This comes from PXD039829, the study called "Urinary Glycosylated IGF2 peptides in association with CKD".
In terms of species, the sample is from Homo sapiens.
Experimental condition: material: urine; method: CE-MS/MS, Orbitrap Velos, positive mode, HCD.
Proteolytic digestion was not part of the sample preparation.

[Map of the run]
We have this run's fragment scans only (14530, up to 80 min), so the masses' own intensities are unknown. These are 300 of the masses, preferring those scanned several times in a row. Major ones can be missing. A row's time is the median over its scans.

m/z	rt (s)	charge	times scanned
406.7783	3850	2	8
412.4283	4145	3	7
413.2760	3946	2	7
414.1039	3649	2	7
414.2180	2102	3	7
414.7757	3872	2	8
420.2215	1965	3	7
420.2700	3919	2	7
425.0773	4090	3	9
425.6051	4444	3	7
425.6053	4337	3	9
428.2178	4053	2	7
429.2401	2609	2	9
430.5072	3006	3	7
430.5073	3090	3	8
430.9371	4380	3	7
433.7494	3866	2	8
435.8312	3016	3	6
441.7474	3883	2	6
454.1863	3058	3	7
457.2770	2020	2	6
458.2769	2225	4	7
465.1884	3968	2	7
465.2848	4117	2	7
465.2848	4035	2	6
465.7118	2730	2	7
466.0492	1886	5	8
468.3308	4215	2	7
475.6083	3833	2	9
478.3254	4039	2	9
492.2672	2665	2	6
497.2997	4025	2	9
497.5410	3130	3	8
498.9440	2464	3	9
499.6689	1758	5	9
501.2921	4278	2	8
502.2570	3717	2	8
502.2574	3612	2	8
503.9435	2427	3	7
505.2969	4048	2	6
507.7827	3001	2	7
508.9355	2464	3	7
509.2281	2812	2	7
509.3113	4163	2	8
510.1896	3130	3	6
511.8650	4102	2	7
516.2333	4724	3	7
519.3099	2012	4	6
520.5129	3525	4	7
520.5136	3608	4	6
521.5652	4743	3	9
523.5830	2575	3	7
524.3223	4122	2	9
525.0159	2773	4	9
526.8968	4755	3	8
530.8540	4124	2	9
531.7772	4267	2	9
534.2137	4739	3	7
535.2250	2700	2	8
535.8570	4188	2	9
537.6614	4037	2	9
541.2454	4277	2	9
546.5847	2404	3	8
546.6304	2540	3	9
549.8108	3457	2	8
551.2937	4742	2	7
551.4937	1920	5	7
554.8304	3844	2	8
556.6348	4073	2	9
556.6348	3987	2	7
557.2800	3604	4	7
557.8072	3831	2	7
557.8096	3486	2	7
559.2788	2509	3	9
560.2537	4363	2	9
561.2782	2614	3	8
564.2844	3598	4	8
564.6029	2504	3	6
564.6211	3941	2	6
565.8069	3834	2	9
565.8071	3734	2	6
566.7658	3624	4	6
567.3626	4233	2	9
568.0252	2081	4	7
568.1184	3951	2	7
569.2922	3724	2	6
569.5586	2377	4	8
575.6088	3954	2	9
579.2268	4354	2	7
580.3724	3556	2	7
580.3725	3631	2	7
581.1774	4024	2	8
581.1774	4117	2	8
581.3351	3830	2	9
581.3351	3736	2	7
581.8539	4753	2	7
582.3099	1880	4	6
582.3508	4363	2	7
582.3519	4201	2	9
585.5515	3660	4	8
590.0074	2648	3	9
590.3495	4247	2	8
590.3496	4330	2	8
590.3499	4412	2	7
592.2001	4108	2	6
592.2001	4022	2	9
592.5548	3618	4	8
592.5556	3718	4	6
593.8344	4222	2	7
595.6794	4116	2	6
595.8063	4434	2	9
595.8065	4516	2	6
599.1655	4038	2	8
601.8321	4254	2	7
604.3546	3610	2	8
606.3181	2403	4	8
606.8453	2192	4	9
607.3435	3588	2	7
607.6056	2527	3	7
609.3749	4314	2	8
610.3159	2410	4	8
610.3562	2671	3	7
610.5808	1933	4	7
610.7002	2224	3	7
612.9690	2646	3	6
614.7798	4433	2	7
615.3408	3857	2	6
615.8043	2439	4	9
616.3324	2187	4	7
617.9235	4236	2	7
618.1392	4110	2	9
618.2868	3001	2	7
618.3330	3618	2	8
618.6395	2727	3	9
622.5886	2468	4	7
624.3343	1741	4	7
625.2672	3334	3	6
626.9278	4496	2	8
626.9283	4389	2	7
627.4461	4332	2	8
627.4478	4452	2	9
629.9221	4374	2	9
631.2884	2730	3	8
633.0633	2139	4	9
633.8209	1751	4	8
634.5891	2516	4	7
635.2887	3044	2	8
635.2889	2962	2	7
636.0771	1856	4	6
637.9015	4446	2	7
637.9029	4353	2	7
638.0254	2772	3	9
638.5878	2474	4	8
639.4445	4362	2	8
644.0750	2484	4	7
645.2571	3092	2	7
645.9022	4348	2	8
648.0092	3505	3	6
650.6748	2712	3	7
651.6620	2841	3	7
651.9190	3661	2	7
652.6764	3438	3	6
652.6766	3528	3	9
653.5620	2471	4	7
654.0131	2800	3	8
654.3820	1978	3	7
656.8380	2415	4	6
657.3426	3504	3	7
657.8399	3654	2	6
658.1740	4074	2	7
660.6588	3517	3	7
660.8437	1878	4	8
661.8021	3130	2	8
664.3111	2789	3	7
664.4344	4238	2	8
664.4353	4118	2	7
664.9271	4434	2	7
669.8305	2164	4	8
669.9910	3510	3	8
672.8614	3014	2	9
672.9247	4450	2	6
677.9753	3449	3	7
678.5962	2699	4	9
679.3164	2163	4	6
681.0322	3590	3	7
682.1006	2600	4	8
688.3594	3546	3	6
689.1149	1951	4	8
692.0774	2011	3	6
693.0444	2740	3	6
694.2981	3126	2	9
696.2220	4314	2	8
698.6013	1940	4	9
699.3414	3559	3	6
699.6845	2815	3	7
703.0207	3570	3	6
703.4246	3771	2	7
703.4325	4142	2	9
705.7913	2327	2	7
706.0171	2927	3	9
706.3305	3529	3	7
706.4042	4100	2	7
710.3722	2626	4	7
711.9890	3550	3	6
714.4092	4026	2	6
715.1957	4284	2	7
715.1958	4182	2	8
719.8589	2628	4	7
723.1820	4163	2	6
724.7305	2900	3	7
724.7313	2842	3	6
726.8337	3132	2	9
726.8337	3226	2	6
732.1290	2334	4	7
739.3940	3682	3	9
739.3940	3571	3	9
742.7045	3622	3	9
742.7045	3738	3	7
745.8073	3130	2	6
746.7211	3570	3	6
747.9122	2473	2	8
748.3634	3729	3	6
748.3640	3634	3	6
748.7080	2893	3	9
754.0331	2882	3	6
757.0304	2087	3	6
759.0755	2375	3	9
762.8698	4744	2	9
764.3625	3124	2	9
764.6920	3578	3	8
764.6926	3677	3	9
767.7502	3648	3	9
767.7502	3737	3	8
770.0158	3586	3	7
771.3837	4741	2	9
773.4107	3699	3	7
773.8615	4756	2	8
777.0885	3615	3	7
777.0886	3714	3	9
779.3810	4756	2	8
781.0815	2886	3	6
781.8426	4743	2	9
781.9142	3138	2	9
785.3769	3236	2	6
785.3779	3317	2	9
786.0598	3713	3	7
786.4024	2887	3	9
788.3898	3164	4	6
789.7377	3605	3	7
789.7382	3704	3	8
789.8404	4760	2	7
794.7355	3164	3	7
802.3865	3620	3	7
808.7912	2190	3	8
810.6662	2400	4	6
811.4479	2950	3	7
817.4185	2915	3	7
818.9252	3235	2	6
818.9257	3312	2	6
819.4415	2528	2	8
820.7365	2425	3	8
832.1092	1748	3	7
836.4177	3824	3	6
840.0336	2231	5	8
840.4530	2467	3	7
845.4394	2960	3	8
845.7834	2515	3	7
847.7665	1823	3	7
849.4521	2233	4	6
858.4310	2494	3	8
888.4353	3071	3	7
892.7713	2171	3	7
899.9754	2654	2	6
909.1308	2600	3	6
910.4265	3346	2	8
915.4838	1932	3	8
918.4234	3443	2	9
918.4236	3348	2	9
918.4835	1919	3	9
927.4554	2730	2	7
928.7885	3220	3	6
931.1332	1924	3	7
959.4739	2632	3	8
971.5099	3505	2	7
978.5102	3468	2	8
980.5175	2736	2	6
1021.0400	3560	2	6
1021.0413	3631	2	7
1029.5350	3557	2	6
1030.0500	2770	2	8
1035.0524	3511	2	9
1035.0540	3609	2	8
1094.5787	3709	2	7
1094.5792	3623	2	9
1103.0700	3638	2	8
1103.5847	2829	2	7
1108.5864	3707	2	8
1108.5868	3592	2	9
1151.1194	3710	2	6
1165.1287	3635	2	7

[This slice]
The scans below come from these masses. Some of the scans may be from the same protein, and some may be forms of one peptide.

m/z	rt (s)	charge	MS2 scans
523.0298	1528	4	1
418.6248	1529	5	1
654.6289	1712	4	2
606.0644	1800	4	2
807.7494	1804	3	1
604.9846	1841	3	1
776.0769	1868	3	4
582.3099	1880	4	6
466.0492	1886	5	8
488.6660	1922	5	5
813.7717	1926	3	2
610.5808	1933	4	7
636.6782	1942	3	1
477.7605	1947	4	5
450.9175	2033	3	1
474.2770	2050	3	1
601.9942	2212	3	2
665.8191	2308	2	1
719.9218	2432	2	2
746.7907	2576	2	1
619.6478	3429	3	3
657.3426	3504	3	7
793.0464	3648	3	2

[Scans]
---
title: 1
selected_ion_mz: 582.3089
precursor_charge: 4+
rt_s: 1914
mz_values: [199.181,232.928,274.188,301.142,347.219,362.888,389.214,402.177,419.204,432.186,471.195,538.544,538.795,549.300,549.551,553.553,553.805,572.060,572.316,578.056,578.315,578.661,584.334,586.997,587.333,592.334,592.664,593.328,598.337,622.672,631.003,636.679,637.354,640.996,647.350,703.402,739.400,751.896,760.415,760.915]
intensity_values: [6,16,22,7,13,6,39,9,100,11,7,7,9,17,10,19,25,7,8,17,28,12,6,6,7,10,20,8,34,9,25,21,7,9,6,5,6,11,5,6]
Fragment assignments:
389.214  y3 +VRD
636.679  y16(3+)
419.204  b3 +RFD
578.315  y9-18(2+)
402.177  b3-17
578.056  p-17(4+)
Putative peptide: RFDPVRGEVPPRYPRDVRD (60%)

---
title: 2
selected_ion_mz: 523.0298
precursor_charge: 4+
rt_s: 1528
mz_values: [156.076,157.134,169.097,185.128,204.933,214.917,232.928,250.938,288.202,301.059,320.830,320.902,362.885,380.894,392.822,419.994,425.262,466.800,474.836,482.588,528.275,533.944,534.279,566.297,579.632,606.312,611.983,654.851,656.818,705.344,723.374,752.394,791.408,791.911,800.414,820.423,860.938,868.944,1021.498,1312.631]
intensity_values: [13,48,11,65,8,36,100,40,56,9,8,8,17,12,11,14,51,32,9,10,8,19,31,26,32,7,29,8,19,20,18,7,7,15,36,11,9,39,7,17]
Fragment assignments:
156.076  y1 +H
425.262  y3 +LR
534.279  y8(2+)
723.374  y11(2+) +QLH
482.588  y11(3+)
791.911  y12(2+) +H
528.275  y12(3+)
820.423  y13(2+) +G
868.944  y14(2+) +P
579.632  y14(3+)
611.983  y15(3+) +P
185.128  b2 +LA
157.134  a2
169.097  AP internal
Putative peptide: LAAPPGHQLHRAHYDLRH (99%)

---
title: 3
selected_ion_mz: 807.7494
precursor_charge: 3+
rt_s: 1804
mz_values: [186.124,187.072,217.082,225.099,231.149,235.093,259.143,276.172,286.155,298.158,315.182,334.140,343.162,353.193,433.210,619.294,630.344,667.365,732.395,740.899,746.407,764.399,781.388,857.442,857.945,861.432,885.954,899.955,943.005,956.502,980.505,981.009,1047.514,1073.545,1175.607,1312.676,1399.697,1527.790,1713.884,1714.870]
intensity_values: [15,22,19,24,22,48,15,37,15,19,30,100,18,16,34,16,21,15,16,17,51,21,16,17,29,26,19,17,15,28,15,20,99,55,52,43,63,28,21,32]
Fragment assignments:
235.093  y2 +SE
746.407  y6
861.432  y7 +D
1047.514  y8 +W
1175.607  y9 +K
1312.676  y10 +H
1399.697  y11 +S
1527.790  y12 +K
764.399  y12(2+)
1713.884  y13 +W
857.442  y13(2+)
980.505  y15(2+) +FV
1073.545  y17(2+) +GE
276.172  b2 +FK
981.009  b15(2+)
217.082  y2-18
259.143  b2-17
315.182  b3-18
186.124  KG internal
187.072  GE internal
225.099  SH internal
286.155  VW internal
334.140  GEF internal
353.193  KSH internal
433.210  GEFV internal
857.945  y13(2+) M+1
Putative peptide: FKGEFVWKSHKWDRELISE (99%)

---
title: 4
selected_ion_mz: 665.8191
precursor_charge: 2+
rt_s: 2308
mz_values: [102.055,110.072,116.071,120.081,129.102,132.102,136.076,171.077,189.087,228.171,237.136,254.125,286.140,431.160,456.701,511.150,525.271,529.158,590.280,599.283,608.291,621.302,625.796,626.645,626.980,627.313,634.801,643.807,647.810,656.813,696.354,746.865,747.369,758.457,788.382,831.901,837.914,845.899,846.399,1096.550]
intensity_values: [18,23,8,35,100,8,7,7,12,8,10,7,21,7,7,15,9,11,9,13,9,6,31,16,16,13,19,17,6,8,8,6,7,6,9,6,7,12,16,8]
Fragment assignments: none made
Putative peptide: not identified

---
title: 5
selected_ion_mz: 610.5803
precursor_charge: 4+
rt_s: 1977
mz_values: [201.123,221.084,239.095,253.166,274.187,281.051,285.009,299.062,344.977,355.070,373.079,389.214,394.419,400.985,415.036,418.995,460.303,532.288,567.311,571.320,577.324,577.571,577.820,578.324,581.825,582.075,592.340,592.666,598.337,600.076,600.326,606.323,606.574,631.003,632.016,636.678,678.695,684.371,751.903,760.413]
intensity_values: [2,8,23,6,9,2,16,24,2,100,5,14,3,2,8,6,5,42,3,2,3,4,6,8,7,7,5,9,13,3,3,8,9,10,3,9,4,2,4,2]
Fragment assignments:
389.214  y3 +VRD
636.678  y16(3+)
532.288  b4
684.371  b17(3+)
253.166  b2-17
606.323  p-17(4+)
606.574  p-17(4+) M+1
Putative peptide: LRFDPVRGEVPPRYPRDVRD (60%)

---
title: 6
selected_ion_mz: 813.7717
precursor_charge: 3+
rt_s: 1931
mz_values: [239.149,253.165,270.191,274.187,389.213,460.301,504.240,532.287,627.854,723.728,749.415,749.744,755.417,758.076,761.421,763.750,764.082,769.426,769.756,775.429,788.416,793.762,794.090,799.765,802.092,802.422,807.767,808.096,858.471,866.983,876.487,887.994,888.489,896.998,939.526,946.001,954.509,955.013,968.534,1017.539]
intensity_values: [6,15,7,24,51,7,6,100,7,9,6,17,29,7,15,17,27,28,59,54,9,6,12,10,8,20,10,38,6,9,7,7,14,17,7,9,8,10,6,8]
Fragment assignments:
389.213  y3 +VRD
504.240  y4 +D
954.509  y16(2+)
270.191  b2 +LR
532.287  b4 +FD
968.534  b16(2+)
946.001  y16-17(2+)
253.165  b2-17
1017.539  b17-17(2+)
807.767  p-18(3+)
808.096  p-17(3+)
955.013  y16(2+) M+1
Putative peptide: LRFDPVRGEVPPRYPRDVRD (60%)

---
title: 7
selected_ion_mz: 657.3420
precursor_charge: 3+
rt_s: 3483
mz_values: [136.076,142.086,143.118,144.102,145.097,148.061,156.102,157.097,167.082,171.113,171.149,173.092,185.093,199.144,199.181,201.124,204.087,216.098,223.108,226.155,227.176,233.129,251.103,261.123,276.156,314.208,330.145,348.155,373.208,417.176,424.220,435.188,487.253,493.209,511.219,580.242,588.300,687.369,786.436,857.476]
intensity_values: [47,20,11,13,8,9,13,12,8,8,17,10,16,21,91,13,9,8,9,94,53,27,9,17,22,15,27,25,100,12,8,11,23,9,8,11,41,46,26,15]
Fragment assignments:
148.061  y1 +E
276.156  y2 +K
373.208  y3 +P
487.253  y4 +N
588.300  y5 +T
687.369  y6 +V
786.436  y7 +V
857.476  y8 +A
227.176  b2 +LL
314.208  b3 +S
199.181  a2
143.118  AV-28 internal
145.097  TA-28 internal
157.097  SP-28 internal
167.082  SP-18 internal
171.113  AV internal
171.149  VV-28 internal
173.092  TA internal
185.093  SP internal
199.144  VV internal
201.124  LS internal
216.098  TN internal
223.108  YS-28 internal
226.155  PK internal
233.129  PY-28 internal
251.103  YS internal
261.123  PY internal
330.145  SPY-18 internal
348.155  SPY internal
435.188  SPYS internal
511.219  PYSY internal
136.076  immonium Y
Putative peptide: LLSPYSYSTTAVVTNPKE (99%)

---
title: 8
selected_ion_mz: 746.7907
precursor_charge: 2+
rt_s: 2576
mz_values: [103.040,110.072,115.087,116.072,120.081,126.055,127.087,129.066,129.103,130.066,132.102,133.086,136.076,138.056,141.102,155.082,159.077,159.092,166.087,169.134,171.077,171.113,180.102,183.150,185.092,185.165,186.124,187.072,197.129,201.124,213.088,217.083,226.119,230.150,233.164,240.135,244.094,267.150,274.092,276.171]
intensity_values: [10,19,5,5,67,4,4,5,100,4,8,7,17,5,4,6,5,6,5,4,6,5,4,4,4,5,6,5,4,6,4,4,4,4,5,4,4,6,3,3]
Fragment assignments: none made
Putative peptide: none found

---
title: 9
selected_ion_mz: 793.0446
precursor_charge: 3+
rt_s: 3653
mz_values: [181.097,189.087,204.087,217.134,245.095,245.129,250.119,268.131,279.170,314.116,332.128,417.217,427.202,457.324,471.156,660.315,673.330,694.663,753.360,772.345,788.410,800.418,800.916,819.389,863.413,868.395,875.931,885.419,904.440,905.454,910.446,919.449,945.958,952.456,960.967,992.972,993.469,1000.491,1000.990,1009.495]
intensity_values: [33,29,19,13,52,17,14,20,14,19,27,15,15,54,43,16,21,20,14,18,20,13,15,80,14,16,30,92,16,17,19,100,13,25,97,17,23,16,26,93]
Fragment assignments: none made
Putative peptide: no reliable match

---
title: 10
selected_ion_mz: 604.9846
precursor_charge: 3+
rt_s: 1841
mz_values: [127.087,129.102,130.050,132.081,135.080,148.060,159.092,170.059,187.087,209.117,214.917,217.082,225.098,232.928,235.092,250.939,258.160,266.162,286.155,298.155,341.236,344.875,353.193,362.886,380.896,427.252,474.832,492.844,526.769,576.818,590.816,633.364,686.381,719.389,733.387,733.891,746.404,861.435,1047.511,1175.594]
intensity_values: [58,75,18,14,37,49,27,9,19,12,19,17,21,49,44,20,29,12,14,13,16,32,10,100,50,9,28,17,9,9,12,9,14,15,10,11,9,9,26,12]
Compared with scan 3, this peptide measures about 608.29 Da lighter. The peaks in common include scan 3's y2, y6, y7, y8 and y9.
Fragment assignments:
148.060  y1 +E
235.092  y2 +S
746.404  y6
861.435  y7 +D
1047.511  y8 +W
1175.594  y9 +K
286.155  b2 +VW
733.387  b11(2+)
130.050  y1-18
217.082  y2-18
258.160  a2
353.193  KSH internal
159.092  immonium W
733.891  b11(2+) M+1
Putative peptide: VWKSHKWDRELISE (99%)

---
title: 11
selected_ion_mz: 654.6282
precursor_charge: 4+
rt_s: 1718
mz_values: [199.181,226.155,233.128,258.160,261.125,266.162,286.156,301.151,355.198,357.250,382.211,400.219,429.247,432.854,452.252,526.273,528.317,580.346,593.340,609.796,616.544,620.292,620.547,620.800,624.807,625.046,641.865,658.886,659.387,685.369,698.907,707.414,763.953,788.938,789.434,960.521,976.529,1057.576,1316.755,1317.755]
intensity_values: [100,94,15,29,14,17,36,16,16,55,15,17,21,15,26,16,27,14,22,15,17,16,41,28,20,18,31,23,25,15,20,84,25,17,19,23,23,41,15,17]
Fragment assignments:
357.250  y3 +PKL
1316.755  y11
658.886  y11(2+)
707.414  y12(2+) +P
788.938  y13(2+) +Y
698.907  b12(2+)
593.340  b10-17(2+)
641.865  b11-17(2+)
199.181  a2
301.151  KGD internal
355.198  PEK internal
400.219  GDKV internal
429.247  KGDK internal
452.252  PPEK internal
580.346  PPEKK internal
659.387  y11(2+) M+1
789.434  y13(2+) M+1
1317.755  y11 M+1
Putative peptide: LIKGDKVWVYPPEKKEKGYPKL (60%)

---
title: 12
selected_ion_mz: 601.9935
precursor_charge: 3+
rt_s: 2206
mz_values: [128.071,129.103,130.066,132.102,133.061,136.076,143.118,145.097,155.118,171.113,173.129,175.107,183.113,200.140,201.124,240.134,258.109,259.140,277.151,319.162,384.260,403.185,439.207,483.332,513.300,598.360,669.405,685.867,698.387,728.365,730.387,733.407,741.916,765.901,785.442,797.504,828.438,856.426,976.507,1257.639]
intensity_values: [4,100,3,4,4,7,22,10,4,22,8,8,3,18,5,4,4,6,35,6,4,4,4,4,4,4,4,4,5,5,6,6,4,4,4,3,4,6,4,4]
Fragment assignments:
175.107  y2 +VG
733.407  y7
976.507  y9 +DK
171.113  b2 +VA
483.332  b5 +AKL
598.360  b6 +D
828.438  b8 +TE
741.916  b14(2+)
669.405  y7-64
797.504  y8-64
1257.639  y12-64
143.118  a2
384.260  AAKL internal
Putative peptide: VAAKLDTEDKLRAAM(ox)VG (90%)

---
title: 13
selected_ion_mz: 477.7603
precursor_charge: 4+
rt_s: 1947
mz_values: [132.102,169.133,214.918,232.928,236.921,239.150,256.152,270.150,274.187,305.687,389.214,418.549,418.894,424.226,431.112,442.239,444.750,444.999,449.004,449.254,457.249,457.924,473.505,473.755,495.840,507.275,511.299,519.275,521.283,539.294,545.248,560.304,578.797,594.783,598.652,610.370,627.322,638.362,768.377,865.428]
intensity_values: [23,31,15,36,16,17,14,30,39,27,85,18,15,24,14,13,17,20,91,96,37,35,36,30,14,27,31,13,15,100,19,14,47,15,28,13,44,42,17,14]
Fragment assignments:
389.214  y3 +VRD
424.226  y10(3+)
457.249  y11(3+) +V
519.275  y13(3+) +GE
539.294  b5
270.150  b5(2+)
638.362  b6 +V
507.275  b13(3+)
578.797  y9-17(2+)
627.322  y10-17(2+)
521.283  b5-18
169.133  a2
511.299  a5
610.370  a6
473.505  p-17(4+)
442.239  VRGE internal
473.755  p-17(4+) M+1
Putative peptide: PVRGEVPPRYPRDVRD (90%)

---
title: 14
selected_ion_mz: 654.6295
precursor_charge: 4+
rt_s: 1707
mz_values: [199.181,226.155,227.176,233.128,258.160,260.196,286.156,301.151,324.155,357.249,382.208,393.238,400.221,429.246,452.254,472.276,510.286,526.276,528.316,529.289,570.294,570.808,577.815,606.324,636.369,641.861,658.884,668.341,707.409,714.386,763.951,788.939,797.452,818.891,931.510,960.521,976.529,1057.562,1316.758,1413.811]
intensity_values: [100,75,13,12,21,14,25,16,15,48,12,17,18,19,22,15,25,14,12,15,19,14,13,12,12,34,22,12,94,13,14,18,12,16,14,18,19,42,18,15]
Fragment assignments:
260.196  y2 +KL
357.249  y3 +P
1316.758  y11
658.884  y11(2+)
1413.811  y12 +P
707.409  y12(2+)
788.939  y13(2+) +Y
931.510  y15(2+) +WV
227.176  b2 +LI
641.861  b11-17(2+)
199.181  a2
226.155  PK internal
258.160  VW-28 internal
286.156  VW internal
301.151  KGD internal
324.155  PPE internal
400.221  GDKV internal
429.246  KGDK internal
452.254  PPEK internal
Putative peptide: LIKGDKVWVYPPEKKEKGYPKL (90%)

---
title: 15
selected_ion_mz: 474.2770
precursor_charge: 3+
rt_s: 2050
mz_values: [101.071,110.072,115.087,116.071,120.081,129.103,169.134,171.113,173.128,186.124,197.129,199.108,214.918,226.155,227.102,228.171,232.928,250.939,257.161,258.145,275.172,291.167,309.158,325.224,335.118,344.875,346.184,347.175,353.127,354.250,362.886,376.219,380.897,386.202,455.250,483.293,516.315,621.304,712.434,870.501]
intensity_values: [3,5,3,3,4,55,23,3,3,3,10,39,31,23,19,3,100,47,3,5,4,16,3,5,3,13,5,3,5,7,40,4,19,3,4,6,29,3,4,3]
Fragment assignments:
291.167  y3 +KGS
516.315  y5 +PK
712.434  y7 +PV
870.501  y9 +SA
227.102  b2 +PE
199.108  a2
Putative peptide: PEPVKSAPVPKKGS (90%)

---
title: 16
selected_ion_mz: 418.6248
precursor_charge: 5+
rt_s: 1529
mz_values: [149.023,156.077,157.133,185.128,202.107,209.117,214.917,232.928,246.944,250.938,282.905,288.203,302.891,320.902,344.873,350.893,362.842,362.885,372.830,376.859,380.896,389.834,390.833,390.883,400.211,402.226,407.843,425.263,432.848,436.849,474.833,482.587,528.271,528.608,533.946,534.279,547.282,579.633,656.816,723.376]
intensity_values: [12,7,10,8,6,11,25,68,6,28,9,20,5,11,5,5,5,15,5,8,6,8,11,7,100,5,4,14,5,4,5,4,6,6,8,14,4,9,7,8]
The same neutral mass as scan 2, at another charge and at about the same time. Recurring here: scan 2's b2, y1, y3, y8(2+), y11(2+), y11(3+), y12(3+) and y14(3+).
Fragment assignments:
156.077  y1 +H
425.263  y3 +LR
534.279  y8(2+)
723.376  y11(2+) +QLH
482.587  y11(3+)
528.271  y12(3+) +H
547.282  y13(3+) +G
579.633  y14(3+) +P
185.128  b2 +LA
157.133  a2
528.608  y12(3+) M+1
Putative peptide: LAAPPGHQLHRAHYDLRH (90%)

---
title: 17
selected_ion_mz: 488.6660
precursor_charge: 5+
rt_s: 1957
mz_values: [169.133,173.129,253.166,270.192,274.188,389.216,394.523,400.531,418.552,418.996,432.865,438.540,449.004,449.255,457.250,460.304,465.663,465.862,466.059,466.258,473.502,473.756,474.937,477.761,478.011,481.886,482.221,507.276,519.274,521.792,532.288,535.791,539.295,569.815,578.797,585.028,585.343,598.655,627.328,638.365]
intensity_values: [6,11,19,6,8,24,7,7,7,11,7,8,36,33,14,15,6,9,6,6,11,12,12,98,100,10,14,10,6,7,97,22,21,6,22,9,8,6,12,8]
Compared with scan 13, the neutral mass is about 531.28 Da heavier. Recurring here: scan 13's y3, y11(3+) and y13(3+). Moved by the same mass, divided by the ion's charge: scan 13's b5(2+) to 535.791 (b9(2+) here).
Fragment assignments:
389.216  y3 +VRD
457.250  y11(3+)
519.274  y13(3+) +GE
270.192  b2 +LR
532.288  b4 +FD
535.791  b9(2+)
578.797  y9-17(2+)
627.328  y10-17(2+)
253.166  b2-17
539.295  PVRGE internal
638.365  PVRGEV internal
Putative peptide: LRFDPVRGEVPPRYPRDVRD (90%)

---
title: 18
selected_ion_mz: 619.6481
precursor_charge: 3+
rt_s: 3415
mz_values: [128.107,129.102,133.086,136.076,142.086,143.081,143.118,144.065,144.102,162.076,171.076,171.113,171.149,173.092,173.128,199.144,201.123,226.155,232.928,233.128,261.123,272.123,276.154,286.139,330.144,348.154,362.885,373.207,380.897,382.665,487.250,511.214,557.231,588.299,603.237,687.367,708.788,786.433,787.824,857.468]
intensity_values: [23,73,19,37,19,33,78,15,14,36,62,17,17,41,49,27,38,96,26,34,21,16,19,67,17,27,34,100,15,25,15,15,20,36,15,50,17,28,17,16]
Compared with scan 7, this peptide measures about 113.08 Da lighter. Recurring here: that scan's y2, y3, y4, y5, y6, y7 and y8. Shifted by that mass: that scan's b3 to 201.123 (b2 here).
Fragment assignments:
276.154  y2 +KE
373.207  y3 +P
487.250  y4 +N
588.299  y5 +T
687.367  y6 +V
786.433  y7 +V
857.468  y8 +A
201.123  b2 +LS
286.139  y5-17(2+)
173.128  a2
330.144  SPY-18 internal
348.154  SPY internal
511.214  PYSY internal
136.076  immonium Y
Putative peptide: LSPYSYSTTAVVTNPKE (99%)

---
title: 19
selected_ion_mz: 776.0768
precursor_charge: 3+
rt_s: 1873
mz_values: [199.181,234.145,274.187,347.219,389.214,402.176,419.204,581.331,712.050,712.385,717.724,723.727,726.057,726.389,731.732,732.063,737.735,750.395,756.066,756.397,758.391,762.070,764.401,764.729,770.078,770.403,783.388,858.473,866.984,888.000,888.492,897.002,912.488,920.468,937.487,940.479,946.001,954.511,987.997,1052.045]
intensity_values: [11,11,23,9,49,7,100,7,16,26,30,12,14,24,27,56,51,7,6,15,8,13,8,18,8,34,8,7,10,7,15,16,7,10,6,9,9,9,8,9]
Fragment assignments:
389.214  y3 +VRD
920.468  y7
954.511  y16(2+)
419.204  b3 +RFD
946.001  y16-17(2+)
402.176  b3-17
940.479  b8-17
770.078  p-18(3+)
770.403  p-17(3+)
Putative peptide: RFDPVRGEVPPRYPRDVRD (60%)

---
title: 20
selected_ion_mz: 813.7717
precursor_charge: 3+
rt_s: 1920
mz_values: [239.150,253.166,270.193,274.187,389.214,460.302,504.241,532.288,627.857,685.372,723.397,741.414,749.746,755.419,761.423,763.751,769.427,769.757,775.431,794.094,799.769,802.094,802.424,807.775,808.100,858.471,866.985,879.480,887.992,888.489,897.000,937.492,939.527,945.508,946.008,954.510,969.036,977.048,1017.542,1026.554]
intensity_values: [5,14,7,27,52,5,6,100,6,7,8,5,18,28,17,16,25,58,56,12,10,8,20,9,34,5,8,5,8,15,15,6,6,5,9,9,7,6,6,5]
The same neutral mass as scan 17, at another charge. Recurring here: scan 17's b2, b4 and y3.
Fragment assignments:
389.214  y3 +VRD
504.241  y4 +D
685.372  y11(2+)
954.510  y16(2+)
270.193  b2 +LR
532.288  b4 +FD
945.508  y16-18(2+)
946.008  y16-17(2+)
253.166  b2-17
1017.542  b17-17(2+)
807.775  p-18(3+)
808.100  p-17(3+)
Putative peptide: LRFDPVRGEVPPRYPRDVRD (90%)

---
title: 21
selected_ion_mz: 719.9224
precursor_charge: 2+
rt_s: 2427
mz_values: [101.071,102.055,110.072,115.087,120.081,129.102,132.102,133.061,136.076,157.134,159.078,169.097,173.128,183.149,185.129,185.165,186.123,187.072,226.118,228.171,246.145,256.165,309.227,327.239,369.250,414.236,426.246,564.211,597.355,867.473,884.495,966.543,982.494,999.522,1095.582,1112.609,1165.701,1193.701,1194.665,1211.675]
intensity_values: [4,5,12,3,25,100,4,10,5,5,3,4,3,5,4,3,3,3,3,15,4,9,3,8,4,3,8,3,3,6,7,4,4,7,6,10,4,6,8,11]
Fragment assignments:
133.061  y1 +N
246.145  y2 +I
414.236  y4 +PA
884.495  y9
999.522  y10 +D
1112.609  y11 +L
1211.675  y12 +V
228.171  b2 +VK
327.239  b3 +V
1193.701  b12
597.355  b12(2+)
867.473  y9-17
982.494  y10-17
1095.582  y11-17
309.227  b3-18
1165.701  a12
Putative peptide: VKVLDAVRGSPAIN (99%)

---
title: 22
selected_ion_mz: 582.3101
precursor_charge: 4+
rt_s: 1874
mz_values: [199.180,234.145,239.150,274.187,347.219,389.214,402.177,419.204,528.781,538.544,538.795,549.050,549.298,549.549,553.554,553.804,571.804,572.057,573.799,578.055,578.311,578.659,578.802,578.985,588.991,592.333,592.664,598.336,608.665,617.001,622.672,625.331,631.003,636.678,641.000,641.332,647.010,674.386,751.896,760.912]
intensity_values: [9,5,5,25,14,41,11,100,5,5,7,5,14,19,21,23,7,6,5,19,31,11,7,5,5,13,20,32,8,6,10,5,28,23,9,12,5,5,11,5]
Fragment assignments:
389.214  y3 +VRD
636.678  y16(3+)
419.204  b3 +RFD
528.781  b9(2+)
578.311  y9-18(2+)
578.802  y9-17(2+)
402.177  b3-17
578.055  p-17(4+)
Putative peptide: RFDPVRGEVPPRYPRDVRD (60%)

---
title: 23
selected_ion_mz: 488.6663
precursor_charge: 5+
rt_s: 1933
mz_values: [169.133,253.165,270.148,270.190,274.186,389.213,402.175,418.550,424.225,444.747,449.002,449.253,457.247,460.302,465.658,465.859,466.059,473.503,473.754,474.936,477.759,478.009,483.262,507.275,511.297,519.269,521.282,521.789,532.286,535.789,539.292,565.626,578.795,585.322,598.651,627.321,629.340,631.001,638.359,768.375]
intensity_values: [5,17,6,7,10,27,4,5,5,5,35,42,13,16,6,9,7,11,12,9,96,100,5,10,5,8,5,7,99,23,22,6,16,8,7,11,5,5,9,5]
The same precursor as scan 17 and at about the same time. Recurring here: scan 17's b2, b4, b9(2+), y3, y11(3+) and y13(3+).
Fragment assignments:
389.213  y3 +VRD
424.225  y10(3+)
457.247  y11(3+) +V
519.269  y13(3+) +GE
270.190  b2 +LR
532.286  b4 +FD
629.340  b5 +P
535.789  b9(2+)
585.322  b10(2+) +V
578.795  y9-17(2+)
627.321  y10-17(2+)
253.165  b2-17
539.292  PVRGE internal
638.359  PVRGEV internal
Putative peptide: LRFDPVRGEVPPRYPRDVRD (90%)

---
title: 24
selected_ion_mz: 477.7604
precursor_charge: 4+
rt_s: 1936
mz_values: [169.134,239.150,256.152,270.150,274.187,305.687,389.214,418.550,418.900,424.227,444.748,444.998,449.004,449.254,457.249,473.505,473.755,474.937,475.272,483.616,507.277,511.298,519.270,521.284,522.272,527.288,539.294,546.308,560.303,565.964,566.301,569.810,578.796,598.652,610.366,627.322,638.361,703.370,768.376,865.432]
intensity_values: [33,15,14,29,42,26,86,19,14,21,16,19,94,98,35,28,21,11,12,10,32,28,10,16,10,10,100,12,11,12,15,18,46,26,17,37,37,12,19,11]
Same precursor as scan 13 and at about the same time. The peaks in common include that scan's b5, b5(2+), b6, b13(3+), y3, y10(3+), y11(3+) and y13(3+).
Fragment assignments:
389.214  y3 +VRD
424.227  y10(3+)
457.249  y11(3+) +V
519.270  y13(3+) +GE
539.294  b5
270.150  b5(2+)
638.361  b6 +V
507.277  b13(3+)
578.796  y9-17(2+)
627.322  y10-17(2+)
521.284  b5-18
522.272  b5-17
169.134  a2
511.298  a5
610.366  a6
473.505  p-17(4+)
473.755  p-17(4+) M+1
Putative peptide: PVRGEVPPRYPRDVRD (90%)

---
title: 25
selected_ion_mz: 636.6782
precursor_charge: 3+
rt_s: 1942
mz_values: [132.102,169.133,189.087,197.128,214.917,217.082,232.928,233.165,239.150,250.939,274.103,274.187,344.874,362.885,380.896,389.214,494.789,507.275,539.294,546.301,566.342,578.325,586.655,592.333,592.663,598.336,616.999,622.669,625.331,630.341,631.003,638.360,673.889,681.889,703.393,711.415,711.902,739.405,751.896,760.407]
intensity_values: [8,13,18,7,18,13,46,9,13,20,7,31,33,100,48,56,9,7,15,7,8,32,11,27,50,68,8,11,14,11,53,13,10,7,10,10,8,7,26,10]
Same neutral mass as scan 24, in a different charge state and at about the same time. Recurring here: scan 24's b5, b6 and y3.
Fragment assignments:
389.214  y3 +VRD
197.128  b2 +PV
539.294  b5 +RGE
638.360  b6 +V
494.789  b9(2+) +PPR
760.407  b13(2+)
751.896  b13-17(2+)
169.133  a2
631.003  p-17(3+)
Putative peptide: PVRGEVPPRYPRDVRD (90%)

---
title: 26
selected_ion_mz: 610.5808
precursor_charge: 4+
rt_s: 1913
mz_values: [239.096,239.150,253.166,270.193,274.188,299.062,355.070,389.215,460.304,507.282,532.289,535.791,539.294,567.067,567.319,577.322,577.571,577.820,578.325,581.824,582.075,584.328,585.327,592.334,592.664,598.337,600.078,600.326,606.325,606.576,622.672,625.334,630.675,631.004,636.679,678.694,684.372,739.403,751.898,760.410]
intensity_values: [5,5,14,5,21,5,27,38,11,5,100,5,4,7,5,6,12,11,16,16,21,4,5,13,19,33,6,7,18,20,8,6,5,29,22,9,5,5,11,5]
The same neutral mass as scan 17, in a different charge state. Recurring here: scan 17's b2, b4, b9(2+) and y3.
Fragment assignments:
389.215  y3 +VRD
636.679  y16(3+)
270.193  b2 +LR
532.289  b4 +FD
535.791  b9(2+)
585.327  b10(2+) +V
684.372  b17(3+)
253.166  b2-17
625.334  b11-17(2+)
606.325  p-17(4+)
539.294  PVRGE internal
606.576  p-17(4+) M+1
Putative peptide: LRFDPVRGEVPPRYPRDVRD (90%)

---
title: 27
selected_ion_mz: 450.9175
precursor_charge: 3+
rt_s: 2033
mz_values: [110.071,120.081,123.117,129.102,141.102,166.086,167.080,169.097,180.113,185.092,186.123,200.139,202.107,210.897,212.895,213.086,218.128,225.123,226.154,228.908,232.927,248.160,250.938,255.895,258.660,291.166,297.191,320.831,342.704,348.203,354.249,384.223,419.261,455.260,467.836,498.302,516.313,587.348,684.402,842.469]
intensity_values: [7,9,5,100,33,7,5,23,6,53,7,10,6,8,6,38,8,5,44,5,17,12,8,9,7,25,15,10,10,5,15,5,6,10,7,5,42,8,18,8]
Fragment assignments:
291.166  y3 +KGS
419.261  y4 +K
516.313  y5 +P
258.660  y5(2+)
587.348  y6 +A
684.402  y7 +P
342.704  y7(2+)
842.469  y9 +SA
213.086  b2 +PD
498.302  y5-18
185.092  a2
297.191  PAK internal
354.249  PKK internal
384.223  PAKS internal
455.260  PAKSA internal
Putative peptide: PDPAKSAPAPKKGS (99%)

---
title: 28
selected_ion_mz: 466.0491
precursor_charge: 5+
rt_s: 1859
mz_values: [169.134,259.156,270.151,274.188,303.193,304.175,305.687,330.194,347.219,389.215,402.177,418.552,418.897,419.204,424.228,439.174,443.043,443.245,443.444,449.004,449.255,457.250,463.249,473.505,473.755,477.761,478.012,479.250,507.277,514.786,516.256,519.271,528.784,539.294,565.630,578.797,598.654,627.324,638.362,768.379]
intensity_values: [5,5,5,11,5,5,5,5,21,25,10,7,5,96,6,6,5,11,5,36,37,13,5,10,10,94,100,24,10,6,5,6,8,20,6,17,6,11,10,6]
Against scan 17, this peptide measures about 113.08 Da lighter. Recurring here: scan 17's y3, y11(3+) and y13(3+). Moved by the same mass, divided by the ion's charge: that scan's b4 to 419.204 (b3 here), b9(2+) to 479.250 (b8(2+) here).
Fragment assignments:
389.215  y3 +VRD
424.228  y10(3+)
457.250  y11(3+) +V
519.271  y13(3+) +GE
304.175  b2 +RF
419.204  b3 +D
516.256  b4 +P
479.250  b8(2+)
528.784  b9(2+) +V
578.797  y9-17(2+)
627.324  y10-17(2+)
402.177  b3-17
539.294  PVRGE internal
638.362  PVRGEV internal
Putative peptide: RFDPVRGEVPPRYPRDVRD (90%)

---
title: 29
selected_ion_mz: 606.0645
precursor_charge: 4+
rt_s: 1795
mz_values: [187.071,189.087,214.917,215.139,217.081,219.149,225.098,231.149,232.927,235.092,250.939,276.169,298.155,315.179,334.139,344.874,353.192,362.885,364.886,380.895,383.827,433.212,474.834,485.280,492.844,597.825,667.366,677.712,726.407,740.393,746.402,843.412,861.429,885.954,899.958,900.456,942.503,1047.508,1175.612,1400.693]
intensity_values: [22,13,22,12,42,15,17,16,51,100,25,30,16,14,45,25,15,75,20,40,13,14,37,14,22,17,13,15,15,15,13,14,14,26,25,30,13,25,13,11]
Same neutral mass as scan 3, at another charge and at about the same time. Recurring here: scan 3's b2, y2, y6, y7, y8 and y9.
Fragment assignments:
235.092  y2 +SE
746.402  y6
861.429  y7 +D
1047.508  y8 +W
1175.612  y9 +K
276.169  b2 +FK
217.081  y2-18
843.412  y7-18
315.179  b3-18
334.139  GEF internal
353.192  KSH internal
Putative peptide: FKGEFVWKSHKWDRELISE (90%)

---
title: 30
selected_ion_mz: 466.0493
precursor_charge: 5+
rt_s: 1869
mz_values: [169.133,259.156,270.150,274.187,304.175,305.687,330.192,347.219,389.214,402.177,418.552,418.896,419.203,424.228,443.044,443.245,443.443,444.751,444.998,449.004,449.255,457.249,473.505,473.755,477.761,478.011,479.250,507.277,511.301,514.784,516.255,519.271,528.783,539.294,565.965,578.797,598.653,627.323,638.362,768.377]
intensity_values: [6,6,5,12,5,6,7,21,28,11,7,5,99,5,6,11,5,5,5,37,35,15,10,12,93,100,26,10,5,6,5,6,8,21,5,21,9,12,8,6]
Same precursor as scan 28 and at about the same time. Recurring here: that scan's b3, b4, b8(2+), b9(2+), y3, y10(3+), y11(3+) and y13(3+).
Fragment assignments:
389.214  y3 +VRD
424.228  y10(3+)
457.249  y11(3+) +V
519.271  y13(3+) +GE
304.175  b2 +RF
419.203  b3 +D
516.255  b4 +P
479.250  b8(2+)
528.783  b9(2+) +V
578.797  y9-17(2+)
627.323  y10-17(2+)
402.177  b3-17
539.294  PVRGE internal
638.362  PVRGEV internal
Putative peptide: RFDPVRGEVPPRYPRDVRD (90%)

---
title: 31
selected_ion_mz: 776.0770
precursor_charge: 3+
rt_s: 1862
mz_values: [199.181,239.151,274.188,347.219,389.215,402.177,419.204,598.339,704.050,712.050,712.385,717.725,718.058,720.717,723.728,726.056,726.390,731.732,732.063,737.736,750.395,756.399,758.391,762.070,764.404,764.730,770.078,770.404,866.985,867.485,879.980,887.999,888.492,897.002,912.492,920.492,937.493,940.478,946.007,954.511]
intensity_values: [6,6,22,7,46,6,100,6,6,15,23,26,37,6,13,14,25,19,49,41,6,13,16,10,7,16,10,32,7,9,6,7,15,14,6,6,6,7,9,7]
Against scan 20, the neutral mass is about 113.08 Da lighter. Recurring here: that scan's y3 and y16(2+). Shifted by that mass: that scan's b4 to 419.204 (b3 here).
Fragment assignments:
389.215  y3 +VRD
954.511  y16(2+)
419.204  b3 +RFD
946.007  y16-17(2+)
402.177  b3-17
940.478  b8-17
770.078  p-18(3+)
770.404  p-17(3+)
Putative peptide: RFDPVRGEVPPRYPRDVRD (60%)

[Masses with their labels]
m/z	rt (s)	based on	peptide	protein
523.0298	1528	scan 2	LAAPPGHQLHRAHYDLRH	AHSG
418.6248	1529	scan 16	LAAPPGHQLHRAHYDLRH	AHSG
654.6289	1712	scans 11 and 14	LIKGDKVWVYPPEKKEKGYPKL	HPX
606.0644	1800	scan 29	FKGEFVWKSHKWDRELISE	HPX
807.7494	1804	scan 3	FKGEFVWKSHKWDRELISE	HPX
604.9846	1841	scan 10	VWKSHKWDRELISE	HPX
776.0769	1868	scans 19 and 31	RFDPVRGEVPPRYPRDVRD (uncertain)	HPX, if the peptide is right
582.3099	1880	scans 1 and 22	RFDPVRGEVPPRYPRDVRD (uncertain)	HPX, if the peptide is right
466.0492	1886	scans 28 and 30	RFDPVRGEVPPRYPRDVRD	HPX
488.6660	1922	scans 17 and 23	LRFDPVRGEVPPRYPRDVRD	HPX
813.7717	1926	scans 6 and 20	LRFDPVRGEVPPRYPRDVRD	HPX
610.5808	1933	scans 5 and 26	LRFDPVRGEVPPRYPRDVRD	HPX
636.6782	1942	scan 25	PVRGEVPPRYPRDVRD	HPX
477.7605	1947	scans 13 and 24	PVRGEVPPRYPRDVRD	HPX
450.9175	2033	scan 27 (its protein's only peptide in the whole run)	PDPAKSAPAPKKGS	H2BC9 (or a close relative) (rests on one peptide)
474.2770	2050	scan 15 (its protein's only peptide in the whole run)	PEPVKSAPVPKKGS	H2BC14 (rests on one peptide)
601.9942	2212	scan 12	VAAKLDTEDKLRAAM(ox)VG	AGT
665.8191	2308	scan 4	unlabelled	-
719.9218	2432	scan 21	VKVLDAVRGSPAIN	TTR
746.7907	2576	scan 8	unlabelled	-
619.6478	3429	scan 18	LSPYSYSTTAVVTNPKE	TTR
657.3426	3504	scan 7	LLSPYSYSTTAVVTNPKE	TTR
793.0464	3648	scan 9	unlabelled	-

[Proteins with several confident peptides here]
- Scans 3, 10, 13, 14, 17, 20, 23, 24, 25, 26, 28, 29 and 30: 6 peptides of Hemopexin (HPX, P02790). These scans cover residues 70-88, 110-131 and 207-226 of its 462 residues. Scans 1, 5, 6, 11, 19, 22 and 31 may belong here too.
- Scans 7, 18 and 21: 3 peptides of Transthyretin (TTR, P02766). These scans cover residues 34-47 and 130-147 of its 147 residues.